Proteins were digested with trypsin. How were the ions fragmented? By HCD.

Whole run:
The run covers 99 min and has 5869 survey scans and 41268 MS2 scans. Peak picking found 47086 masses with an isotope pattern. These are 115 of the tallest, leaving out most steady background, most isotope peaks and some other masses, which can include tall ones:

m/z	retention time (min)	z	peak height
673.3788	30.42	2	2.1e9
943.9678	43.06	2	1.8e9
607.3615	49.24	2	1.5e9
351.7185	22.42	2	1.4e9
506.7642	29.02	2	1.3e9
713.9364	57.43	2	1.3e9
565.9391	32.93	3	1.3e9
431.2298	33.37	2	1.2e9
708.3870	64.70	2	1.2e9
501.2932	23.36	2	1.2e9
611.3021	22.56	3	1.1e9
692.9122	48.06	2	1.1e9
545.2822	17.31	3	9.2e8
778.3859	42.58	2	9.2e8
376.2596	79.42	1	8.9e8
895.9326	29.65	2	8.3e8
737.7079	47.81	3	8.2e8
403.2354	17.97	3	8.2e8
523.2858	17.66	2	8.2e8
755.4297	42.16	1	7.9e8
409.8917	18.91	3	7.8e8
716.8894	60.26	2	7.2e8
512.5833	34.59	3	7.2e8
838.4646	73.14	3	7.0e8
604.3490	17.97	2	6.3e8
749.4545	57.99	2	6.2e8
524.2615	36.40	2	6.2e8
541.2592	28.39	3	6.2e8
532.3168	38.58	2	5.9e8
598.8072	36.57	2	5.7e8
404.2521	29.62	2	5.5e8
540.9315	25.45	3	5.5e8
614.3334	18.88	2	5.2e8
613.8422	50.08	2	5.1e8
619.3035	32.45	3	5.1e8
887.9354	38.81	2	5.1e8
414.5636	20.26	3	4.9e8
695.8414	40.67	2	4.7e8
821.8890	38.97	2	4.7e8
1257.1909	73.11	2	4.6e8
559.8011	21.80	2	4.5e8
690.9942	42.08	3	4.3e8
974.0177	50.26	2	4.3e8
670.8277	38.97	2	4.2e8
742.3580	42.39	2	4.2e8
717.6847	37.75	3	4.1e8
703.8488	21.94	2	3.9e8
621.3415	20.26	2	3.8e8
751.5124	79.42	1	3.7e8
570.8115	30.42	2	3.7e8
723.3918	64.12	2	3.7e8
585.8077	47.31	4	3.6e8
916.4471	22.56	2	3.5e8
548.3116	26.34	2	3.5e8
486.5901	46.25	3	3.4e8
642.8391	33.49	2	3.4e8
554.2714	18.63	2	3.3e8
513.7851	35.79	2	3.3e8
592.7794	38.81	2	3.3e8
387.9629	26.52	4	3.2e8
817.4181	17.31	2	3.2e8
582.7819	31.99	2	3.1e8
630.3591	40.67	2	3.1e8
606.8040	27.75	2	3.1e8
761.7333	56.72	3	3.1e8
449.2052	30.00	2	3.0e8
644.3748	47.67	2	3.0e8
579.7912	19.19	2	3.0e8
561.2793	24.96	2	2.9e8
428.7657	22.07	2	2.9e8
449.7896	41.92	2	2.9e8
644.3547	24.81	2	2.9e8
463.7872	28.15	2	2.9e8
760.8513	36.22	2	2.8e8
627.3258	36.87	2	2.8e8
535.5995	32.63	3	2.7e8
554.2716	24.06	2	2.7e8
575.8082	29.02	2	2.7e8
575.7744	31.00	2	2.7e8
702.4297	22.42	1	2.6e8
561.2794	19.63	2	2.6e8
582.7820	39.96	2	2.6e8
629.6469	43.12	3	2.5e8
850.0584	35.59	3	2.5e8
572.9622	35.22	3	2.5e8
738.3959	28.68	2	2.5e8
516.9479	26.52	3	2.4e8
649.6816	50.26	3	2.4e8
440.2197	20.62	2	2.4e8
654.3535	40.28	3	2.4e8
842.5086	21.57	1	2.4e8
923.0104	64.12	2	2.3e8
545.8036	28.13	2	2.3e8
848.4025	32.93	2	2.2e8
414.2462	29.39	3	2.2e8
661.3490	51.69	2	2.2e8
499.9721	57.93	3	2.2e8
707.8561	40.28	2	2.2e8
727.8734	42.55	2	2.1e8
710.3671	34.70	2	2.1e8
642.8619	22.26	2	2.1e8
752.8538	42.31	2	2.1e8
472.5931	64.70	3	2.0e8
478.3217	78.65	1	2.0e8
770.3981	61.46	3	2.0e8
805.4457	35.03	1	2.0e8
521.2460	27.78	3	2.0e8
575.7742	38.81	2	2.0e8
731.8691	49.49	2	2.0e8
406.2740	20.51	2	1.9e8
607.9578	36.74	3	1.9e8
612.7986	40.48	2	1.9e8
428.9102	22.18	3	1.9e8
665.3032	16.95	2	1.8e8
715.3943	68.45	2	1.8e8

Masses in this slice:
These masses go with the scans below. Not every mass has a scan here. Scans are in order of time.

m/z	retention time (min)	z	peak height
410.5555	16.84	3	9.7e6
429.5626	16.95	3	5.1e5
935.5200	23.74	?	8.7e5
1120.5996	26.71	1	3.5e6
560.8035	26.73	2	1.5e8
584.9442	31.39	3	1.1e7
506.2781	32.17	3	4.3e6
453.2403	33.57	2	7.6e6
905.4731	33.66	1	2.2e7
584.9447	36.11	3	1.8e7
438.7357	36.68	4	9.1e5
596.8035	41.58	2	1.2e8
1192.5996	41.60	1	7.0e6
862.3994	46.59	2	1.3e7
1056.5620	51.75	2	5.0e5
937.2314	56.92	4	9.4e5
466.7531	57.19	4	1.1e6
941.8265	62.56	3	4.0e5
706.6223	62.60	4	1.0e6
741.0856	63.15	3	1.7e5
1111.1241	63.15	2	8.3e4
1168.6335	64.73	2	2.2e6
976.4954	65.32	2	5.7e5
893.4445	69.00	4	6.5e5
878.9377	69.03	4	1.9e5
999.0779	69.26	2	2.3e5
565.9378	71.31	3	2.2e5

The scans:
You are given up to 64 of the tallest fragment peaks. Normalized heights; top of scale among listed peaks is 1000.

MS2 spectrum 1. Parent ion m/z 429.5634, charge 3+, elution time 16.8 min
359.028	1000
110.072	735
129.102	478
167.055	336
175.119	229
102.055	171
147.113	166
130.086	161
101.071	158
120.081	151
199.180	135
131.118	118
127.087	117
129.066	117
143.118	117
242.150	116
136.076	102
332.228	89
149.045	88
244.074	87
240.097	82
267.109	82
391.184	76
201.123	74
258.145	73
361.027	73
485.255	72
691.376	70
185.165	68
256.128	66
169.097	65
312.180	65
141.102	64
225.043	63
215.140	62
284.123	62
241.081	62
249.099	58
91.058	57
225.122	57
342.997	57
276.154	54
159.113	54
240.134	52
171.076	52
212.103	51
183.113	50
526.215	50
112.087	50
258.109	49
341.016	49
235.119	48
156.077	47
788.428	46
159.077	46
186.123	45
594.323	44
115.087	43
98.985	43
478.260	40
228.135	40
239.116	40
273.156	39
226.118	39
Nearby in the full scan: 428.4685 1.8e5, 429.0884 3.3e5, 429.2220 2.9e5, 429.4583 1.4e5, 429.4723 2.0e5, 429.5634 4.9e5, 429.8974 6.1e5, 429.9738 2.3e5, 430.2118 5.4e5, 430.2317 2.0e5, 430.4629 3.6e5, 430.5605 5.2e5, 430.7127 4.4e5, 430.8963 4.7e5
Explained peaks: 101.071: Imm-Q, 102.055: Imm-E, 120.081: Imm-F, 129.102: y1-18, 130.086: y1-17, 147.113: y1, 225.122: b2-17, 242.150: b2, 332.228: y2, 594.323: y4, 691.376: y5, 788.428: y6
Hits:
1) LQEQPPFDK[Carbamidomethyl]K (confidence 0.40)

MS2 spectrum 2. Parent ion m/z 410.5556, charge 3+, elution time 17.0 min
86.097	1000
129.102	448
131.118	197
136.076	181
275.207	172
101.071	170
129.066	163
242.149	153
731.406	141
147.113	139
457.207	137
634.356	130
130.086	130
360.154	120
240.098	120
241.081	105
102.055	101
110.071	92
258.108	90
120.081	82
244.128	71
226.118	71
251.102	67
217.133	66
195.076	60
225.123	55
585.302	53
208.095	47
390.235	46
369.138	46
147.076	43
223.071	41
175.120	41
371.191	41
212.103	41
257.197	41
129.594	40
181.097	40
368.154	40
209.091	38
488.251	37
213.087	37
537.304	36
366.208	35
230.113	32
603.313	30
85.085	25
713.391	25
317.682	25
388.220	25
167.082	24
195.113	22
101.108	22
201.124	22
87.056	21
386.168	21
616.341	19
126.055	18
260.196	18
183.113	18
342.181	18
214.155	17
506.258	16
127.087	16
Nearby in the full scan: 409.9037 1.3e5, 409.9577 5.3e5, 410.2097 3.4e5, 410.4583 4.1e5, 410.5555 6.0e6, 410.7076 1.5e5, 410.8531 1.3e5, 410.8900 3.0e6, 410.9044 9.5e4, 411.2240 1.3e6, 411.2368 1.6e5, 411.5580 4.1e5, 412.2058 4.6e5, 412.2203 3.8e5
Explained peaks: 86.097: Imm-L/I, 101.071: Imm-Q, 101.108: Imm-K, 102.055: Imm-E, 120.081: Imm-F, 129.102: y1-18, 129.594: y2-17^2+, 130.086: y1-17, 147.113: y1, 195.113: int(PP), 214.155: a2, 225.123: b2-17, 226.118: int(QP), 230.113: int(QE-28), 240.098: int(QE-18), 242.149: b2, 244.128: int(DK), 257.197: y2-18, 258.108: int(QE), 275.207: y2, 317.682: y5^2+, 342.181: int(PPF), 360.154: int(PFD), 366.208: y6^2+, 368.154: int(QEQ-18), 371.191: b3, 386.168: int(QEQ), 390.235: y3, 457.207: int(PPFD), 488.251: int(PFDK), 537.304: y4, 585.302: int(PPFDK), 616.341: y5-18, 634.356: y5, 713.391: y6-18, 731.406: y6
Hits:
1) LQEQPPFDKK (confidence 0.99)

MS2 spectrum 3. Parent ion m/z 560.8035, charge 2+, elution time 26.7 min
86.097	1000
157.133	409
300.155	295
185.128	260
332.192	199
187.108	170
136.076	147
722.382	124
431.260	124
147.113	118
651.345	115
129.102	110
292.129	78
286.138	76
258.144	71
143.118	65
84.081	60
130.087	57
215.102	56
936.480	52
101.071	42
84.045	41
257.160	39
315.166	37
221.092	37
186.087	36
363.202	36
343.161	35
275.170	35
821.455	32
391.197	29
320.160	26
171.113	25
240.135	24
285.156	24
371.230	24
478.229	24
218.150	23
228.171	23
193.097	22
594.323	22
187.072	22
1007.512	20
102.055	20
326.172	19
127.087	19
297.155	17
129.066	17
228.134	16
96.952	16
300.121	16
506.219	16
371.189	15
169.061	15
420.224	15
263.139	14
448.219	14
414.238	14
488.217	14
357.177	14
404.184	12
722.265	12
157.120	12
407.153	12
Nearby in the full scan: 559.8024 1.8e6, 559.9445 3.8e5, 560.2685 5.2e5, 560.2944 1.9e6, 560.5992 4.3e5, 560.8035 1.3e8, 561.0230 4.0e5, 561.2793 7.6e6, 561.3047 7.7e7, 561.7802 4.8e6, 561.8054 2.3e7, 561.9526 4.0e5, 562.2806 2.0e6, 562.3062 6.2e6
Explained peaks: 84.045: Imm-Q-17, 84.081: Imm-K-17, 86.097: Imm-L/I, 101.071: Imm-Q, 129.066: int(AG), 129.102: y1-18, 130.087: y1-17, 136.076: Imm-Y, 143.118: int(VA-28), 147.113: y1, 157.133: a2, 171.113: int(VA), 185.128: b2, 186.087: int(GQ), 187.072: int(AD), 187.108: int(DV-28), 193.097: int(GY-28), 215.102: int(DV), 221.092: int(GY), 228.134: int(VAG), 257.160: y2-18, 258.144: y2-17, 263.139: int(YV), 275.170: y2, 285.156: int(VGQ), 286.138: int(ADV), 292.129: int(AGY), 300.155: b3, 315.166: y3-17, 320.160: int(GYV), 326.172: y6^2+, 332.192: y3, 343.161: int(DVAG), 357.177: int(ADVA), 391.197: int(VAGY), 414.238: y4-17, 431.260: y4, 448.219: int(YVGQ), 594.323: y5, 651.345: y6, 722.382: y7, 821.455: y8, 936.480: y9, 1007.512: y10
Hits:
1) LADVAGYVGQK (confidence 0.99)

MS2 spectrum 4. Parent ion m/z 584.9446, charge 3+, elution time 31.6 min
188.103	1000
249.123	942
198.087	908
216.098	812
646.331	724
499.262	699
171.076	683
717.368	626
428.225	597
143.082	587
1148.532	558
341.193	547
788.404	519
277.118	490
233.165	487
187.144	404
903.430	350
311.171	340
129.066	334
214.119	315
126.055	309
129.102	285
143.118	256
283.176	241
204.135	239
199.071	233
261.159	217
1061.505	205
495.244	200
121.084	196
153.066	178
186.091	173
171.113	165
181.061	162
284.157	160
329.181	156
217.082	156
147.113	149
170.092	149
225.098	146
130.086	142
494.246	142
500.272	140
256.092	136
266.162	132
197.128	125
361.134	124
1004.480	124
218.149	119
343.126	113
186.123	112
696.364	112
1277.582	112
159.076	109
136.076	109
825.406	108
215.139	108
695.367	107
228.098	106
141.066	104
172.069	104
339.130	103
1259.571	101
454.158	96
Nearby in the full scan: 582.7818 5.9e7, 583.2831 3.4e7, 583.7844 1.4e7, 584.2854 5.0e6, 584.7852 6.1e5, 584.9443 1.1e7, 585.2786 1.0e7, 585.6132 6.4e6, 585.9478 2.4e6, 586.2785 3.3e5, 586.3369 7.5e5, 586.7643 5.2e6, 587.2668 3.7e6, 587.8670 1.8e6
Explained peaks: 129.102: y1-18, 130.086: y1-17, 141.066: int(GT-18), 143.082: int(AA), 147.113: y1, 159.076: int(GT), 187.144: int(TI-28), 188.103: a2, 197.128: int(TI-18), 198.087: b2-18, 199.071: b2-17, 215.139: int(TI), 216.098: b2, 217.082: int(ES), 233.165: int(IF-28), 249.123: int(FE-28), 261.159: int(IF), 277.118: int(FE), 311.171: b3-18, 329.181: b3, 341.193: y2, 361.134: int(SGTD), 428.225: y3, 499.262: y4, 646.331: y5, 717.368: y6, 788.404: y7, 903.430: y8, 1004.480: y9, 1061.505: y10, 1148.532: y11, 1259.571: y12-18, 1277.582: y12
Hits:
1) NTIFESGTDAAFASH[Carbamidomethyl]K (confidence 0.75)

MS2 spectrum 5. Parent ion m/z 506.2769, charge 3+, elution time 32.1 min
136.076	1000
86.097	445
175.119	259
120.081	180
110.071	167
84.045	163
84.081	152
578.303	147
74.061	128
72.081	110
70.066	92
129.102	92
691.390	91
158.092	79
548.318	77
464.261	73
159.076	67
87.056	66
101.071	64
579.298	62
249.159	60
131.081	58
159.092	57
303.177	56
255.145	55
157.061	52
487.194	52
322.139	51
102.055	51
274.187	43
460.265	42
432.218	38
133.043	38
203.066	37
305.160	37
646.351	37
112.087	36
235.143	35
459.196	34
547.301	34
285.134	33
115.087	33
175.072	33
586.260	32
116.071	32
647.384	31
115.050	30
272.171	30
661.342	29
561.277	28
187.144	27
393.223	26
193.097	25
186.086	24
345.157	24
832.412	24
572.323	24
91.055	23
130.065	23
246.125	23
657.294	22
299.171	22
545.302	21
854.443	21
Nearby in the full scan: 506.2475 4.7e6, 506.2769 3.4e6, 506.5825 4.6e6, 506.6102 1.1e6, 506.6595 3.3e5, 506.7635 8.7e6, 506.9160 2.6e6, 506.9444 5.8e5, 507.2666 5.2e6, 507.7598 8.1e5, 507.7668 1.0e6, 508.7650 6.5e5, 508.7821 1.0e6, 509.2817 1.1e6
Explained peaks: 72.081: Imm-V, 74.061: Imm-T, 84.045: Imm-E-18, 84.081: Imm-K-17, 86.097: Imm-L/I, 101.071: Imm-Q, 102.055: Imm-E, 112.087: Imm-R-17, 133.043: Imm-C(cam), 158.092: y1-17, 175.119: y1, 303.177: y2, 345.157: int(IAC[Carbamidomethyl]), 432.218: y3, 545.302: y4, 572.323: b5, 646.351: y5, 832.412: y7, 854.443: b8-17
Hits:
1) KVIAC[Carbamidomethyl]IGETLEQR (confidence 0.99)
Further peaks fit a co-eluting peptide: SDFHVAAQNSWVR [z=3] - 203.066: b2, 274.187: y2, 460.265: y3, 487.194: b4, 547.301: y4, 586.260: b5, 657.294: b6, 661.342: y5

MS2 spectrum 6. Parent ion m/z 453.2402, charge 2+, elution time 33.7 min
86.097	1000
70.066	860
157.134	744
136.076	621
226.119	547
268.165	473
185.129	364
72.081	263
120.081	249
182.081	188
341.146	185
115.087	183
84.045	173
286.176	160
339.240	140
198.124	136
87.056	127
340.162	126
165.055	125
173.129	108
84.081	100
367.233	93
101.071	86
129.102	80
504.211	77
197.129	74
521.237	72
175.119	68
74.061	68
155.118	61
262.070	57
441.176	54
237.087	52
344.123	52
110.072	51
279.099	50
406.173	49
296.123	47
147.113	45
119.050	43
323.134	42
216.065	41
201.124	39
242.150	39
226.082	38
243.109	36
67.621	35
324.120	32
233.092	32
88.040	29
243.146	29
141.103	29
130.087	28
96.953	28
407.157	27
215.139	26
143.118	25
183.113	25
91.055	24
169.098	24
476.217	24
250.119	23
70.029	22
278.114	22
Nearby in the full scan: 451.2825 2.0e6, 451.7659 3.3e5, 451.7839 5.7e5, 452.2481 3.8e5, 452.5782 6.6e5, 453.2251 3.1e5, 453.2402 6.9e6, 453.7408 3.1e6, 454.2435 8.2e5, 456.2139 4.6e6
Explained peaks: 70.066: Imm-P, 72.081: Imm-V, 74.061: Imm-T, 84.045: Imm-Q-17, 86.097: Imm-L/I, 87.056: Imm-N, 101.071: Imm-Q, 136.076: Imm-Y, 157.134: a2, 173.129: int(TV-28), 182.081: y1, 183.113: int(TV-18), 185.129: b2, 197.129: int(VP), 198.124: int(PQ-28), 201.124: int(TV), 215.139: int(LT), 226.119: int(PQ), 243.109: int(QN), 268.165: b3-18, 278.114: y2-18, 279.099: y2-17, 286.176: b3, 296.123: y2, 340.162: int(PQN), 367.233: b4-18, 406.173: y3-18, 407.157: y3-17, 504.211: y4-17, 521.237: y4
Hits:
1) ALTVPQNY (confidence 0.98)

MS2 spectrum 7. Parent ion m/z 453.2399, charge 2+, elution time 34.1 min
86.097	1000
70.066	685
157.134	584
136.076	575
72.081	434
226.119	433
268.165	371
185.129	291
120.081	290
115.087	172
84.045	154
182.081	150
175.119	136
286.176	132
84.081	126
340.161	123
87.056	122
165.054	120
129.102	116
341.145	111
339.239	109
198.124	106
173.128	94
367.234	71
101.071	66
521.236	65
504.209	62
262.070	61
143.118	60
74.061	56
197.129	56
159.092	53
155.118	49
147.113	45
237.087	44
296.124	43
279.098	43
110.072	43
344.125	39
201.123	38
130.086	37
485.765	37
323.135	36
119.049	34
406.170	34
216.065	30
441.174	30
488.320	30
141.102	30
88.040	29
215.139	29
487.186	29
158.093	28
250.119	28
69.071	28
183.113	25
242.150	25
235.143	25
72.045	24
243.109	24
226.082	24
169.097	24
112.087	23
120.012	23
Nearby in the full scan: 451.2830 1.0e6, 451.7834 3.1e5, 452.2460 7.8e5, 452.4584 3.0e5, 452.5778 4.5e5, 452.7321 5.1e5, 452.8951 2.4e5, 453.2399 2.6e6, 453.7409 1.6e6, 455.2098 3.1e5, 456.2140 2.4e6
The same precursor as scan 6 and at about the same time. Shared peaks include scan 6's b2, b3, y1, y2 and y4.
Explained peaks: 70.066: Imm-P, 72.081: Imm-V, 74.061: Imm-T, 84.045: Imm-Q-17, 86.097: Imm-L/I, 87.056: Imm-N, 101.071: Imm-Q, 136.076: Imm-Y, 157.134: a2, 173.128: int(TV-28), 182.081: y1, 183.113: int(TV-18), 185.129: b2, 197.129: int(VP), 198.124: int(PQ-28), 201.123: int(TV), 215.139: int(LT), 226.119: int(PQ), 243.109: int(QN), 268.165: b3-18, 279.098: y2-17, 286.176: b3, 296.124: y2, 340.161: int(PQN), 367.234: b4-18, 406.170: y3-18, 504.209: y4-17, 521.236: y4
Hits:
1) ALTVPQNY (confidence 0.98)

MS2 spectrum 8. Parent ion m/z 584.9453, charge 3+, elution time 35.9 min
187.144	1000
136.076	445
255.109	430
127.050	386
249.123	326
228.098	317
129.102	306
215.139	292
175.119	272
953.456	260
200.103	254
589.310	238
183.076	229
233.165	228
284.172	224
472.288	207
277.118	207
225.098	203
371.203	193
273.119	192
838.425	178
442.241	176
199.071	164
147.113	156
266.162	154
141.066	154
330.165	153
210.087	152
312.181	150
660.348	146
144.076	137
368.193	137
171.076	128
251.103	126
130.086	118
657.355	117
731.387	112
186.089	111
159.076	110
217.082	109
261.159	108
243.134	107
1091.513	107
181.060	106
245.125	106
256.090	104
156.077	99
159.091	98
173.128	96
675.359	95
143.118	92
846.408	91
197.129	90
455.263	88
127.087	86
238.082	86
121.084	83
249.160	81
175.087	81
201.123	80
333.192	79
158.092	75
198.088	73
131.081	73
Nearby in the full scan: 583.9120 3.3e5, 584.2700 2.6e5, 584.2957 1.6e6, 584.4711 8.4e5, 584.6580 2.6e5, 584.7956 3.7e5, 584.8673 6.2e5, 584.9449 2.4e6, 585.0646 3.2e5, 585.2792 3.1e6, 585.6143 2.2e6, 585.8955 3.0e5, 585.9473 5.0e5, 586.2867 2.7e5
Explained peaks: 129.102: y1-18, 130.086: y1-17, 144.076: a1, 147.113: y1, 245.125: a2, 255.109: b2-18, 256.090: b2-17, 266.162: y2-18, 273.119: b2, 284.172: y2, 368.193: b3-18, 371.203: y3, 442.241: y4, 589.310: y5, 660.348: y6, 731.387: y7, 846.408: y8, 1091.513: y11
Hits:
1) [Carbamidomethyl]-NTIFESGTDAAFASHK (confidence 0.70)

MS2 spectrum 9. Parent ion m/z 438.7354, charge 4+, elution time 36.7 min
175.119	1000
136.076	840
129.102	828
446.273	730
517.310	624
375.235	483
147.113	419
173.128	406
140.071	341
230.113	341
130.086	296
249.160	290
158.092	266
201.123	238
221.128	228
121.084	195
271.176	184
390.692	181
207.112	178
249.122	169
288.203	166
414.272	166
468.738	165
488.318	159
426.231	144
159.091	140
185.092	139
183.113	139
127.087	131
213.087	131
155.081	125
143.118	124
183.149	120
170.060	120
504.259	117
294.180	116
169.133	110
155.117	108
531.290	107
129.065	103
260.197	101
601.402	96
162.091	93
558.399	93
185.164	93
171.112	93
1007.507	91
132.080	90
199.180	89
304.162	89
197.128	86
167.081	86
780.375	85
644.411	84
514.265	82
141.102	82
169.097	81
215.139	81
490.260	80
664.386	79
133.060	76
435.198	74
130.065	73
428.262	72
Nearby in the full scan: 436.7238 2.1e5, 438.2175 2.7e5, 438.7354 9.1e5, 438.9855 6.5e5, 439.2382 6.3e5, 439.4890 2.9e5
Explained peaks: 158.092: b2^2+, 159.091: Imm-W, 175.119: y1, 230.113: int(AAS), 271.176: y2-17, 288.203: y2, 375.235: y3, 390.692: b6^2+, 428.262: y4-18, 446.273: y4, 468.738: b8^2+, 504.259: b9^2+, 517.310: y5, 780.375: b6, 1007.507: b9
Hits:
1) KWVHDNVGAEVAASLR (confidence 0.99)

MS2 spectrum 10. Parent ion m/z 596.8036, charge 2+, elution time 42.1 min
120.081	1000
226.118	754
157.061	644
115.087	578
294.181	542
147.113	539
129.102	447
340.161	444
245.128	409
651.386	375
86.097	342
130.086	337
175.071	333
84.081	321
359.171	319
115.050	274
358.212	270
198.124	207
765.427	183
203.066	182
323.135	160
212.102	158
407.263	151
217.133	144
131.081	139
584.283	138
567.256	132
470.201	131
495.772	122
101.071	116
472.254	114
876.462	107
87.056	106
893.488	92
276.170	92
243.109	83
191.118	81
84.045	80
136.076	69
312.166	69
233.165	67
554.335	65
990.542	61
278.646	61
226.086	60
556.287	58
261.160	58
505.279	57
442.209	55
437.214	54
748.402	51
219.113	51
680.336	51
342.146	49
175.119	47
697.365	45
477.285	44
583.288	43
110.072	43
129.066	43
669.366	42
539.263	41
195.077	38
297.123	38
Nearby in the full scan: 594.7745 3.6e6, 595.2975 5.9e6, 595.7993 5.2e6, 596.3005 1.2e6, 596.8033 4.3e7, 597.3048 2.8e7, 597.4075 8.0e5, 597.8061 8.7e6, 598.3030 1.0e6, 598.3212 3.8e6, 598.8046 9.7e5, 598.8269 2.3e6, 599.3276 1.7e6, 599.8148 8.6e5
Explained peaks: 84.045: Imm-Q-17, 84.081: Imm-K-17, 86.097: Imm-L/I, 87.056: Imm-N, 101.071: Imm-Q, 120.081: Imm-F, 129.102: y1-18, 130.086: y1-17, 147.113: y1, 175.071: a2, 203.066: b2, 276.170: y2-18, 294.181: y2, 340.161: int(PQN), 358.212: int(PFI), 359.171: int(NPF), 407.263: y3, 437.214: int(PQNP), 472.254: int(NPFI), 495.772: y8^2+, 505.279: int(PFIF), 554.335: y4, 584.283: int(PQNPF), 651.386: y5, 697.365: int(PQNPFI), 748.402: y6-17, 765.427: y6, 876.462: y7-17, 893.488: y7, 990.542: y8
Hits:
1) SDPQNPFIFK (confidence 0.99)

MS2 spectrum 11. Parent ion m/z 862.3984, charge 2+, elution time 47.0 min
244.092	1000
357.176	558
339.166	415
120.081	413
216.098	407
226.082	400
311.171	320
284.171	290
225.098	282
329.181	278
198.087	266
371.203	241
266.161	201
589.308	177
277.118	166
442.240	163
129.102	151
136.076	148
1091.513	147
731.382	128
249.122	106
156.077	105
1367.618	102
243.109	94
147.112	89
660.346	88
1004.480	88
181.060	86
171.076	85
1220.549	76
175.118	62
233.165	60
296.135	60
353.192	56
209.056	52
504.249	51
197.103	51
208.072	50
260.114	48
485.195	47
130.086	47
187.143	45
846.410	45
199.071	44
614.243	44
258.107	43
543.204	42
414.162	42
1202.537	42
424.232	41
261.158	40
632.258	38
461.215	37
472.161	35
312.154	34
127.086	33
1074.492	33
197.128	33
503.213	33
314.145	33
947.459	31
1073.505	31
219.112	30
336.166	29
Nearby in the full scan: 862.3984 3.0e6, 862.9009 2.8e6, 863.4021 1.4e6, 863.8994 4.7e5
Explained peaks: 120.081: Imm-F, 129.102: y1-18, 130.086: y1-17, 147.112: y1, 197.103: int(SH-28), 216.098: a2, 219.112: int(AF), 225.098: int(SH), 226.082: b2-18, 233.165: int(IF-28), 244.092: b2, 249.122: int(FE-28), 258.107: int(DAA), 261.158: int(IF), 266.161: y2-18, 277.118: int(FE), 284.171: y2, 296.135: int(ASH), 329.181: a3, 339.166: b3-18, 353.192: y3-18, 357.176: b3, 371.203: y3, 424.232: y4-18, 442.240: y4, 504.249: b4, 589.308: y5, 660.346: y6, 731.382: y7, 846.410: y8, 947.459: y9, 1004.480: y10, 1073.505: y11-18, 1074.492: y11-17, 1091.513: y11, 1202.537: y12-18, 1220.549: y12, 1367.618: y13
Hits:
1) [Formyl]-NTIFESGTDAAFASHK (confidence 0.85)

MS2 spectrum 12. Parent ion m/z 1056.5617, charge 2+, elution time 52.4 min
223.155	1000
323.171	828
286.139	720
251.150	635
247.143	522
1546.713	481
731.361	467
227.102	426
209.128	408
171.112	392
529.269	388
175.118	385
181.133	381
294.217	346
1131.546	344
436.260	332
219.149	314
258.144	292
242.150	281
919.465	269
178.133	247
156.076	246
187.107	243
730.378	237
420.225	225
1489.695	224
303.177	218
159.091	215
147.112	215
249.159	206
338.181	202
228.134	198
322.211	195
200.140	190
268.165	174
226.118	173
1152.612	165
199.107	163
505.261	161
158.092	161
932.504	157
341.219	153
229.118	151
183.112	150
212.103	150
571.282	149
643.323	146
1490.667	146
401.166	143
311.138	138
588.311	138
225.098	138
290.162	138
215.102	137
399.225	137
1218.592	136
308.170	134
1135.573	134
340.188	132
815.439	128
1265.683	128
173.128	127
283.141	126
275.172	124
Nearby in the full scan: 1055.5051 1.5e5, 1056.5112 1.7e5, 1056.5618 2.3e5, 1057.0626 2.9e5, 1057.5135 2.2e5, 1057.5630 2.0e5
Explained peaks: 147.112: y1, 171.112: b2, 258.144: a3, 275.172: y2, 286.139: b3, 571.282: b6, 588.311: y5, 815.439: y7, 919.465: b17^2+, 1135.573: y10-17, 1152.612: y10, 1265.683: y11
Hits:
1) GLDVDALYISHIQVNQAQK (confidence 0.98)

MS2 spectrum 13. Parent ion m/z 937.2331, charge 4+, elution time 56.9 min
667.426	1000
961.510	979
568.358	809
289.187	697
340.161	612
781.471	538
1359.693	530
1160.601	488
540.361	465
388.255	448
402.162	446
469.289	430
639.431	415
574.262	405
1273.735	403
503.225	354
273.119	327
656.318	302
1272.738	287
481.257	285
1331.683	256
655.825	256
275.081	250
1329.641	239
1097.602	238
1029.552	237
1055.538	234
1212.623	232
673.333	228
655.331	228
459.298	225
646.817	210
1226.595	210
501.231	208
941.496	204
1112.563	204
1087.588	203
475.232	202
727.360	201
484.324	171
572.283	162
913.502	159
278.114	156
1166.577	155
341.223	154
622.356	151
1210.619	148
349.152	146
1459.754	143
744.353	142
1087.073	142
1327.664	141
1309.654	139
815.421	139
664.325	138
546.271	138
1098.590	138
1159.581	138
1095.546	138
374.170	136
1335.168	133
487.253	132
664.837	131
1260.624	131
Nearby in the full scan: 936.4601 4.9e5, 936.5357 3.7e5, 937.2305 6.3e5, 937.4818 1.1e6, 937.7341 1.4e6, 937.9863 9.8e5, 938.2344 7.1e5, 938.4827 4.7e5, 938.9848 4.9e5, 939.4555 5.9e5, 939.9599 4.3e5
Explained peaks: 273.119: int(GNT), 275.081: int(NC[Carbamidomethyl]), 278.114: int(NY), 289.187: y3, 340.161: int(PQN), 341.223: b3, 349.152: int(NYA), 388.255: y4, 459.298: y5, 469.289: b4, 481.257: y9^2+, 503.225: int(PQNY), 540.361: a5, 568.358: b5, 574.262: int(PQNYA), 622.356: y6, 639.431: a6, 655.331: b12-18^2+, 655.825: b12-17^2+, 664.325: b12^2+, 667.426: b6, 673.333: int(PQNYAV), 781.471: b7, 913.502: a8, 941.496: b8, 961.510: y9, 1029.552: y20^2+, 1055.538: b9, 1087.073: y21^2+, 1095.546: b10-17, 1112.563: b10, 1160.601: y22^2+, 1226.595: b11, 1309.654: b12-18, 1327.664: b12, 1335.168: b25-17^2+
Hits:
1) ARLQVVNC[Carbamidomethyl]NGNTVFDGELEAGRALTVPQNYAVAAK (confidence 0.99)

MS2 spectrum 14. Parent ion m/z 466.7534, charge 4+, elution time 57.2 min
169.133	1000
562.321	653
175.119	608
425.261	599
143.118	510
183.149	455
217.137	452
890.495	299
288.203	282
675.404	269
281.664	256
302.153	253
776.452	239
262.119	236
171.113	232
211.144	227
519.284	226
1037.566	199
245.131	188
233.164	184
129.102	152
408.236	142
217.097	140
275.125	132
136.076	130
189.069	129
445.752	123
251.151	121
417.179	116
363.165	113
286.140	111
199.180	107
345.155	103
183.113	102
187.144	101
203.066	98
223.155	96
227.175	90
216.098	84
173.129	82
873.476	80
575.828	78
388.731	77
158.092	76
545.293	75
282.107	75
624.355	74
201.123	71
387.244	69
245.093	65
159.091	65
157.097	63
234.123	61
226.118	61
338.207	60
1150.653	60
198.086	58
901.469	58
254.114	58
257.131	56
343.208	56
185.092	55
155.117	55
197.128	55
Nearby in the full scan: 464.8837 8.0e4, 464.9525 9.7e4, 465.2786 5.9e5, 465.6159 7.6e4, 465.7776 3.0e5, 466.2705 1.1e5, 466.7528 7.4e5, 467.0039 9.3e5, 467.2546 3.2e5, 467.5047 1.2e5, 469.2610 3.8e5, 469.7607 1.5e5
Explained peaks: 143.118: int(GL-28), 157.097: int(SP-28), 158.092: y1-17, 171.113: int(GL), 175.119: y1, 183.149: int(PL-28), 185.092: int(SP), 189.069: int(MG), 198.086: int(NT-18), 203.066: int(DS), 211.144: int(PL), 216.098: int(NT), 217.137: a2, 223.155: int(LH-28), 234.123: int(FN-28), 245.131: b2, 251.151: int(LH), 262.119: int(FN), 275.125: int(HH), 281.664: y4^2+, 286.140: int(GLD), 288.203: y2, 302.153: b3, 338.207: y5^2+, 345.155: int(FNT-18), 363.165: int(FNT), 388.731: y6^2+, 408.236: y3-17, 417.179: int(MGLD), 425.261: y3, 445.752: y7^2+, 519.284: y8^2+, 545.293: y4-17, 562.321: y4, 575.828: y9^2+, 624.355: y10^2+, 675.404: y5, 776.452: y6, 873.476: y7-17, 890.495: y7, 1037.566: y8, 1150.653: y9
Hits:
1) LMGLDSPLFNTLHHIR (confidence 0.99)

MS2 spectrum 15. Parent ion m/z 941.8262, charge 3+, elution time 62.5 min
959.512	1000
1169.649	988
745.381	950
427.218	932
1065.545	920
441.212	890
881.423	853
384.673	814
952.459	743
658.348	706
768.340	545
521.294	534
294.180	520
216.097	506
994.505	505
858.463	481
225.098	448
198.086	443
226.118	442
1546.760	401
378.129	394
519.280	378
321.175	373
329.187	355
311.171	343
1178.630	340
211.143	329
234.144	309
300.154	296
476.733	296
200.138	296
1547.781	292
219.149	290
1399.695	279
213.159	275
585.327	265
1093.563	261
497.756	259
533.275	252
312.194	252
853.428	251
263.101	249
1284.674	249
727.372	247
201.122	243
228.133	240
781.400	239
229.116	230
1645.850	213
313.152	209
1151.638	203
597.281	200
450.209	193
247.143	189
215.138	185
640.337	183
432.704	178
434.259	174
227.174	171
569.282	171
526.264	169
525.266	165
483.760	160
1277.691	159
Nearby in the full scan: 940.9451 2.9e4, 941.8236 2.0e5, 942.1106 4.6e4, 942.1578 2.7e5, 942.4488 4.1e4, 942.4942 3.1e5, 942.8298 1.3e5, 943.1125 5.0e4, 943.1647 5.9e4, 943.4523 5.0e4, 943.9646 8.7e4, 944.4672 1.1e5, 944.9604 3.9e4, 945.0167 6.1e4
Explained peaks: 198.086: int(QS-18), 200.138: int(NI-28), 201.122: int(LS), 211.143: int(PI), 213.159: int(IV), 215.138: int(IT), 216.097: int(QS), 219.149: int(VF-28), 225.098: int(SH), 226.118: int(PQ), 227.174: int(II), 228.133: int(NI), 234.144: y2, 247.143: int(VF), 263.101: int(FD), 313.152: int(PQS), 321.175: y3, 378.129: int(FDD), 427.218: int(DPIT), 434.259: y4, 450.209: int(PQSH), 476.733: b9^2+, 521.294: y5, 533.275: b10^2+, 585.327: y11^2+, 640.337: y6-18, 658.348: y6, 727.372: y7-18, 745.381: y7, 781.400: b7, 858.463: y8, 952.459: b9, 959.512: y9, 1065.545: b10, 1151.638: y11-18, 1169.649: y11, 1178.630: b11, 1277.691: b12, 1284.674: y12, 1399.695: y13, 1546.760: y14, 1645.850: y15
Hits:
1) LAPQSHFGNIIVFDDPITLSHSLSSK (confidence 0.99)

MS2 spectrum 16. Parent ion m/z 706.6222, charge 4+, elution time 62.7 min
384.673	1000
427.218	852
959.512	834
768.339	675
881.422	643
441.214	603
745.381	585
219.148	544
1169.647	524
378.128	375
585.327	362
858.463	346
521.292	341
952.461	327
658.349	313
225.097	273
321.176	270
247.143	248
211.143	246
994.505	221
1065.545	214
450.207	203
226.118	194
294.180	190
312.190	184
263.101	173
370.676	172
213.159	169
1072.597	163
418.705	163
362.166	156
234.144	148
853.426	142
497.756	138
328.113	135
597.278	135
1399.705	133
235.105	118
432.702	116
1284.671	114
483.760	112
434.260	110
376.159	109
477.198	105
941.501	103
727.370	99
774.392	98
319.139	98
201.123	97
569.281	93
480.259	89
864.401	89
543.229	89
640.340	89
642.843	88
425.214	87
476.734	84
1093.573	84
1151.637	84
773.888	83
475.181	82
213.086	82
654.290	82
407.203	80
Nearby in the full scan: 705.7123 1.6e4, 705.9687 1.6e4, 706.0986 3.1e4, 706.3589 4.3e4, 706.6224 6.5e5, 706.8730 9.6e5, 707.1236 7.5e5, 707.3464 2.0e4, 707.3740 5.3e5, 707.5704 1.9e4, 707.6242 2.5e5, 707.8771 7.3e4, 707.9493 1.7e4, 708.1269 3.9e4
The same neutral mass as scan 15, at another charge and at about the same time. The peaks in common include that scan's y6, y7, y8, y9, y11, y11^2+, y12 and y13.
Explained peaks: 234.144: y2, 294.180: int(PIT-18), 312.190: int(PIT), 319.139: int(FGN), 321.176: y3, 328.113: int(DDP), 378.128: int(FDD), 425.214: int(LSHS), 427.218: int(DPIT), 434.260: y4, 450.207: int(PQSH), 475.181: int(FDDP), 476.734: b9^2+, 477.198: int(VFDD), 480.259: y9^2+, 521.292: y5, 585.327: y11^2+, 597.278: int(PQSHF), 640.340: y6-18, 642.843: y12^2+, 658.349: y6, 727.370: y7-18, 745.381: y7, 773.888: y14^2+, 774.392: y14^2+ isotope, 858.463: y8, 941.501: y9-18, 952.461: b9, 959.512: y9, 1065.545: b10, 1072.597: y10, 1151.637: y11-18, 1169.647: y11, 1284.671: y12, 1399.705: y13
Hits:
1) LAPQSHFGNIIVFDDPITLSHSLSSK (confidence 0.99)

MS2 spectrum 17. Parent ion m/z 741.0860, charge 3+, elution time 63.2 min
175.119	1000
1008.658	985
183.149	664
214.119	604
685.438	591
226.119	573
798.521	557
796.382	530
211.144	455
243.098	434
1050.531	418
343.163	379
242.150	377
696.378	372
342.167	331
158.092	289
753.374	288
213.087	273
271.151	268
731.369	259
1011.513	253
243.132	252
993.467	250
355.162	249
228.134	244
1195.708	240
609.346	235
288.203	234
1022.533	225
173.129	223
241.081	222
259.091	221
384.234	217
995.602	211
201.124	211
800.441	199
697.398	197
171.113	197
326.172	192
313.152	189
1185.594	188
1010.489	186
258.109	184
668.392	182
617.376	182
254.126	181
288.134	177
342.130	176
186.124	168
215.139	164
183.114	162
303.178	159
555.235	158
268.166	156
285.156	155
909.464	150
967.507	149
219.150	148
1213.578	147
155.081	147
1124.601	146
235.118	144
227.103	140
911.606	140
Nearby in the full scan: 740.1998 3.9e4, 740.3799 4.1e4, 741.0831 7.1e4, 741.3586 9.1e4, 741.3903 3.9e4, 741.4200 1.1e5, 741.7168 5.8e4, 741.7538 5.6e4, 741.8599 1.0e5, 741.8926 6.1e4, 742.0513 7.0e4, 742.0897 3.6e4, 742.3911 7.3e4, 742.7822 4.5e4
Explained peaks: 158.092: y1-17, 175.119: y1, 254.126: b2-17, 271.151: b2, 285.156: int(GLN), 288.203: y2, 313.152: int(PQS), 355.162: int(PQE), 384.234: b3, 609.346: b5, 685.438: y6, 696.378: b6, 798.521: y7, 911.606: y8, 1008.658: y9, 1022.533: a9, 1050.531: b9
Hits:
1) NRLPQSPQEYPILGLNLLR (confidence 0.99)

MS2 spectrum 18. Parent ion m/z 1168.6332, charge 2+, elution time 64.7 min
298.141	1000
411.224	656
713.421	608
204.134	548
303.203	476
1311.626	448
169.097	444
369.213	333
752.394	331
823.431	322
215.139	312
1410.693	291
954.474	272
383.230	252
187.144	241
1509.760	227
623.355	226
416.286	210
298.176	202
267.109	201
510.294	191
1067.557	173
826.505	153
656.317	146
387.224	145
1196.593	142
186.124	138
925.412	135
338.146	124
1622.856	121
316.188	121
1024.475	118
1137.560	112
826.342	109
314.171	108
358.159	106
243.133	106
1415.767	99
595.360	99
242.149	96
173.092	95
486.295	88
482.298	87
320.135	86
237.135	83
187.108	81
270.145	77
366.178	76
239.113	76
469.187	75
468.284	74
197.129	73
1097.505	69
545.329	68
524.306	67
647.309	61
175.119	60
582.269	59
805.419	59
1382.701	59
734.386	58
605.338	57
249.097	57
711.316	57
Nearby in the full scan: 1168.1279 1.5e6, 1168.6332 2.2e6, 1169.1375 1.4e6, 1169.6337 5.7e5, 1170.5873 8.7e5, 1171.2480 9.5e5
Explained peaks: 169.097: int(PA), 173.092: int(TA), 186.124: y2-18, 187.108: y2-17, 187.144: a2, 197.129: b2-18, 204.134: y2, 215.139: b2, 237.135: int(VH), 239.113: int(HE-28), 243.133: int(LE), 249.097: int(HE-18), 267.109: int(HE), 298.141: int(PAE), 298.176: b3-18, 303.203: y3, 314.171: int(DVV), 316.188: b3, 320.135: int(HEA-18), 338.146: int(HEA), 358.159: int(LED), 366.178: int(VHE), 369.213: b4-18, 387.224: b4, 411.224: int(LPAE), 416.286: y4, 468.284: b5-18, 469.187: int(HEAM), 486.295: b5, 510.294: int(PAEIV), 545.329: y5, 595.360: a6, 605.338: b6-18, 623.355: b6, 647.309: b12-18^2+, 656.317: b12^2+, 713.421: y7, 734.386: b7-18, 752.394: b7, 805.419: b8-18, 823.431: b8, 826.505: y8, 954.474: b9, 1067.557: b10, 1196.593: b11, 1311.626: b12, 1382.701: a13, 1410.693: b13, 1509.760: b14, 1622.856: b15
Hits:
1) TLTAVHEAMLEDVVLPAEIVGK picked at isotope +1 (confidence 0.99)

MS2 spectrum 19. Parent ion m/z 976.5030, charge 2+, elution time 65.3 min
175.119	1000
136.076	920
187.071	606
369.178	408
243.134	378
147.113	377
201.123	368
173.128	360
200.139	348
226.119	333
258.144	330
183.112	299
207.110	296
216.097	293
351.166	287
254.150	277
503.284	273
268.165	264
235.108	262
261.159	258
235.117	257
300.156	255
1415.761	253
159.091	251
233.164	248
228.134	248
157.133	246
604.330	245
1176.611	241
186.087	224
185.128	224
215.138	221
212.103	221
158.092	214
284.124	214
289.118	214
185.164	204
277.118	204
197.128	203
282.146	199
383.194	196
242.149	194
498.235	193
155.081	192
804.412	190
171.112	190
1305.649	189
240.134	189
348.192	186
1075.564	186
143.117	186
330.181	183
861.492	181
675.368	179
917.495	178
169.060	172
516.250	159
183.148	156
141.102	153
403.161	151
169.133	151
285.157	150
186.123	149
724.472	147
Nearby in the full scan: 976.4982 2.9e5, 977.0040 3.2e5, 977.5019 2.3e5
Explained peaks: 147.113: y1, 169.060: b2-18, 187.071: b2, 258.144: y2-18, 282.146: b3-18, 300.156: b3, 330.181: int(LSF-18), 348.192: int(LSF), 369.178: b4-18, 503.284: y4, 516.250: b5-18, 604.330: y5, 675.368: y6, 804.412: y7, 917.495: y8, 1075.564: y10, 1176.611: y11, 1305.649: y12
Hits:
1) EGLSFLETSALEATNIEK (confidence 0.90)

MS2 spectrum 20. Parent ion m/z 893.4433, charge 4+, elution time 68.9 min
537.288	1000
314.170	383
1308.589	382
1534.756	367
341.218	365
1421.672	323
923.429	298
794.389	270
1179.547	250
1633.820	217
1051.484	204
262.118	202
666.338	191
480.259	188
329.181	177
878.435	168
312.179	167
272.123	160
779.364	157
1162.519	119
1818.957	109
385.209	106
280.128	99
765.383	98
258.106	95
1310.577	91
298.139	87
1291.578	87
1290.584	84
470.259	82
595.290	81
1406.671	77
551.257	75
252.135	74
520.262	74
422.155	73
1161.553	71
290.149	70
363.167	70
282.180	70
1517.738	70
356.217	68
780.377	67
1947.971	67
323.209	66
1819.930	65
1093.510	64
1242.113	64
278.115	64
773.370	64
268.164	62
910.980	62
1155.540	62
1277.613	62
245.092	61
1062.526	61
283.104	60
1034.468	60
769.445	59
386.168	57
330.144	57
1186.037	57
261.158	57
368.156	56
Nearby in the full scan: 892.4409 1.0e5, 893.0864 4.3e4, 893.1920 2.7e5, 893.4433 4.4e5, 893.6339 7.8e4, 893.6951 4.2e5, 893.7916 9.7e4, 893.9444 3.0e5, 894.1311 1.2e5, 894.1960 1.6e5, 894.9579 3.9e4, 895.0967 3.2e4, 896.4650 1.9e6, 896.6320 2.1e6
Explained peaks: 258.106: int(EQ), 262.118: int(FN), 272.123: int(EAA), 278.115: int(NY), 290.149: int(AAF), 312.179: y2, 314.170: int(LEA), 323.209: b3-18, 341.218: b3, 356.217: int(ILE), 363.167: int(FNT), 368.156: int(EQQ-18), 385.209: int(LEAA), 386.168: int(EQQ), 422.155: int(YEE), 470.259: b4, 520.262: y4-17, 537.288: y4, 666.338: y5, 794.389: y6, 923.429: y7, 1034.468: y8-17, 1051.484: y8, 1161.553: y9-18, 1162.519: y9-17, 1179.547: y9, 1242.113: y19^2+, 1290.584: y10-18, 1291.578: y10-17, 1308.589: y10, 1406.671: y22^2+, 1421.672: y11, 1517.738: b25^2+, 1534.756: y12, 1633.820: y13, 1819.930: y14
Hits:
1) NILEAAFNTNYEEIEK[Carboxymethyl]VLLEQQEQEPQHR (confidence 0.70)

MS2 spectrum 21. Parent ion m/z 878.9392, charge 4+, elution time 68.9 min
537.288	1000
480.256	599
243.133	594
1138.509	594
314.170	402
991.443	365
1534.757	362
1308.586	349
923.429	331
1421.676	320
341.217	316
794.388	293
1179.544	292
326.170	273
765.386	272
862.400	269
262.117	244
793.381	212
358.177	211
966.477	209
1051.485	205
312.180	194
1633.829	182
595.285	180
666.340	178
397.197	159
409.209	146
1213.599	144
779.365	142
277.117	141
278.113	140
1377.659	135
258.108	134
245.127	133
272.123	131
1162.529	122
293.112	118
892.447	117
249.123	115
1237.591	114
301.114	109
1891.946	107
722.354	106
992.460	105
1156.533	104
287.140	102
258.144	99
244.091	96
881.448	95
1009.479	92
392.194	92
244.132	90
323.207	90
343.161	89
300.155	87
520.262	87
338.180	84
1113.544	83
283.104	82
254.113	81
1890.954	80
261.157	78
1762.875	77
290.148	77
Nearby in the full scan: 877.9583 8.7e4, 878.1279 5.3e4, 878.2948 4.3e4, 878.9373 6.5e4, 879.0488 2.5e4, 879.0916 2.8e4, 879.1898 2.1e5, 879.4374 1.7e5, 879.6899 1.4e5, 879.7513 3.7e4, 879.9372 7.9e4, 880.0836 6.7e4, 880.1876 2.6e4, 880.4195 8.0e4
Explained peaks: 254.113: int(EAA-18), 272.123: int(EAA), 290.148: int(AAF), 312.180: y2, 314.170: int(LEA), 323.207: b3-18, 341.217: b3, 520.262: y4-17, 537.288: y4, 666.340: y5, 794.388: y6, 923.429: y7, 1051.485: y8, 1113.544: b28^3+, 1162.529: y9-17, 1179.544: y9, 1308.586: y10, 1377.659: y22^2+, 1421.676: y11, 1534.757: y12, 1633.829: y13, 1890.954: y15, 1891.946: y15 isotope
Hits:
1) NILEAAFNTNYEEIEKVLLEQQEQEPQHR (confidence 0.99)

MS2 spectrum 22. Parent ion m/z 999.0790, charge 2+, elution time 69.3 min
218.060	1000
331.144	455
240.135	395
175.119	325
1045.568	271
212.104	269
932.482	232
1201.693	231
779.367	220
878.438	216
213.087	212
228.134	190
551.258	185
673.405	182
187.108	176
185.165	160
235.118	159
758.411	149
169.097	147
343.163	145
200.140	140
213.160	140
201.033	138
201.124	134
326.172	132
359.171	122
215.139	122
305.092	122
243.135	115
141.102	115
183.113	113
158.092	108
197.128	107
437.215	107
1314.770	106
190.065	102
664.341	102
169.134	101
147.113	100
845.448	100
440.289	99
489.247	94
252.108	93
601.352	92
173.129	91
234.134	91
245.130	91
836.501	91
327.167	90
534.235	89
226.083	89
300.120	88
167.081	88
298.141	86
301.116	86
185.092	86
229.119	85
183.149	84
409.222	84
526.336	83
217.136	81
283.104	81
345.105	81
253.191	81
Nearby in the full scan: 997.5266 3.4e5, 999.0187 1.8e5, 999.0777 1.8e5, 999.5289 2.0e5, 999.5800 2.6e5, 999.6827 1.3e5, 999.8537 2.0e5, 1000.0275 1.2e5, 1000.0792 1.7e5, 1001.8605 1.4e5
Explained peaks: none
Hits: none found

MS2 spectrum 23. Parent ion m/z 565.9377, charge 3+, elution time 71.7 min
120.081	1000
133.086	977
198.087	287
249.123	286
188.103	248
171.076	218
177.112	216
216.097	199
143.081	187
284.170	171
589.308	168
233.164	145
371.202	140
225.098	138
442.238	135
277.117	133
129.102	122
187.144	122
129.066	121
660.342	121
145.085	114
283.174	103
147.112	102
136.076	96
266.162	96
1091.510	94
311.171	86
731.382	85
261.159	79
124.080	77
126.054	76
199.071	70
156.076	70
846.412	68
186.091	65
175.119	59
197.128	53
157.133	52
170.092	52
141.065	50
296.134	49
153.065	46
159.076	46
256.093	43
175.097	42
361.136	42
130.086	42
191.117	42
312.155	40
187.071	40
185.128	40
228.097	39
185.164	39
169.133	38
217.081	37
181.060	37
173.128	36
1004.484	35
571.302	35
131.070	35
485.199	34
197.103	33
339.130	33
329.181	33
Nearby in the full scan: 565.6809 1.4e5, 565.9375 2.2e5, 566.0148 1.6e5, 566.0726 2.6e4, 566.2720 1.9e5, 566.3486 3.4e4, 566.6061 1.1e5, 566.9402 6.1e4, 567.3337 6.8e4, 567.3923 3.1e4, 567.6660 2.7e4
Compared with scan 11, the neutral mass is about 27.99 Da lighter. The peaks in common include that scan's y3, y4, y5, y6, y7, y8, y10 and y11. Shifted by that mass: scan 11's b2 to 216.097, b3 to 329.181.
Explained peaks: 120.081: Imm-F, 129.102: y1-18, 130.086: y1-17, 141.065: int(GT-18), 143.081: int(AA), 147.112: y1, 159.076: int(GT), 187.071: int(DA), 188.103: a2, 197.103: int(SH-28), 198.087: b2-18, 199.071: b2-17, 216.097: b2, 217.081: int(ES), 225.098: int(SH), 233.164: int(IF-28), 249.123: int(FE-28), 261.159: int(IF), 266.162: y2-18, 277.117: int(FE), 284.170: y2, 296.134: int(ASH), 311.171: b3-18, 312.155: b3-17, 329.181: b3, 361.136: int(SGTD), 371.202: y3, 442.238: y4, 571.302: y5-18, 589.308: y5, 660.342: y6, 731.382: y7, 846.412: y8, 1004.484: y10, 1091.510: y11
Hits:
1) NTIFESGTDAAFASHK (confidence 0.99)

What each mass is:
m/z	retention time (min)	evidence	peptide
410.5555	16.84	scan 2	LQEQPPFDKK
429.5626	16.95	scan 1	LQEQPPFDK[Carbamidomethyl]K (only a guess)
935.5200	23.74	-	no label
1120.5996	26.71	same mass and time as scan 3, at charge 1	LADVAGYVGQK
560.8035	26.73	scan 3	LADVAGYVGQK
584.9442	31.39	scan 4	NTIFESGTDAAFASH[Carbamidomethyl]K (uncertain)
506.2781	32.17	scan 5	KVIAC[Carbamidomethyl]IGETLEQR
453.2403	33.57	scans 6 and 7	ALTVPQNY
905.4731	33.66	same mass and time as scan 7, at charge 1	ALTVPQNY
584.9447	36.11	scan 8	[Carbamidomethyl]-NTIFESGTDAAFASHK (uncertain)
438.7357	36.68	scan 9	KWVHDNVGAEVAASLR
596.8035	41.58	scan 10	SDPQNPFIFK
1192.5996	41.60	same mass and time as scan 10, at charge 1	SDPQNPFIFK
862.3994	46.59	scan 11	[Formyl]-NTIFESGTDAAFASHK
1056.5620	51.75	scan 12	GLDVDALYISHIQVNQAQK
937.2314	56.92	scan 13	ARLQVVNC[Carbamidomethyl]NGNTVFDGELEAGRALTVPQNYAVAAK
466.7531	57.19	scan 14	LMGLDSPLFNTLHHIR
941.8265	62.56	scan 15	LAPQSHFGNIIVFDDPITLSHSLSSK
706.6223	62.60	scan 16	LAPQSHFGNIIVFDDPITLSHSLSSK
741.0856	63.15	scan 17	NRLPQSPQEYPILGLNLLR
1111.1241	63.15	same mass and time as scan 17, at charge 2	NRLPQSPQEYPILGLNLLR
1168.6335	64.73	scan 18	TLTAVHEAMLEDVVLPAEIVGK picked at isotope +1
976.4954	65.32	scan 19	EGLSFLETSALEATNIEK
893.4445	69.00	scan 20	NILEAAFNTNYEEIEK[Carboxymethyl]VLLEQQEQEPQHR (uncertain)
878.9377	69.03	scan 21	NILEAAFNTNYEEIEKVLLEQQEQEPQHR
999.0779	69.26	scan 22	no label
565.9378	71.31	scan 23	NTIFESGTDAAFASHK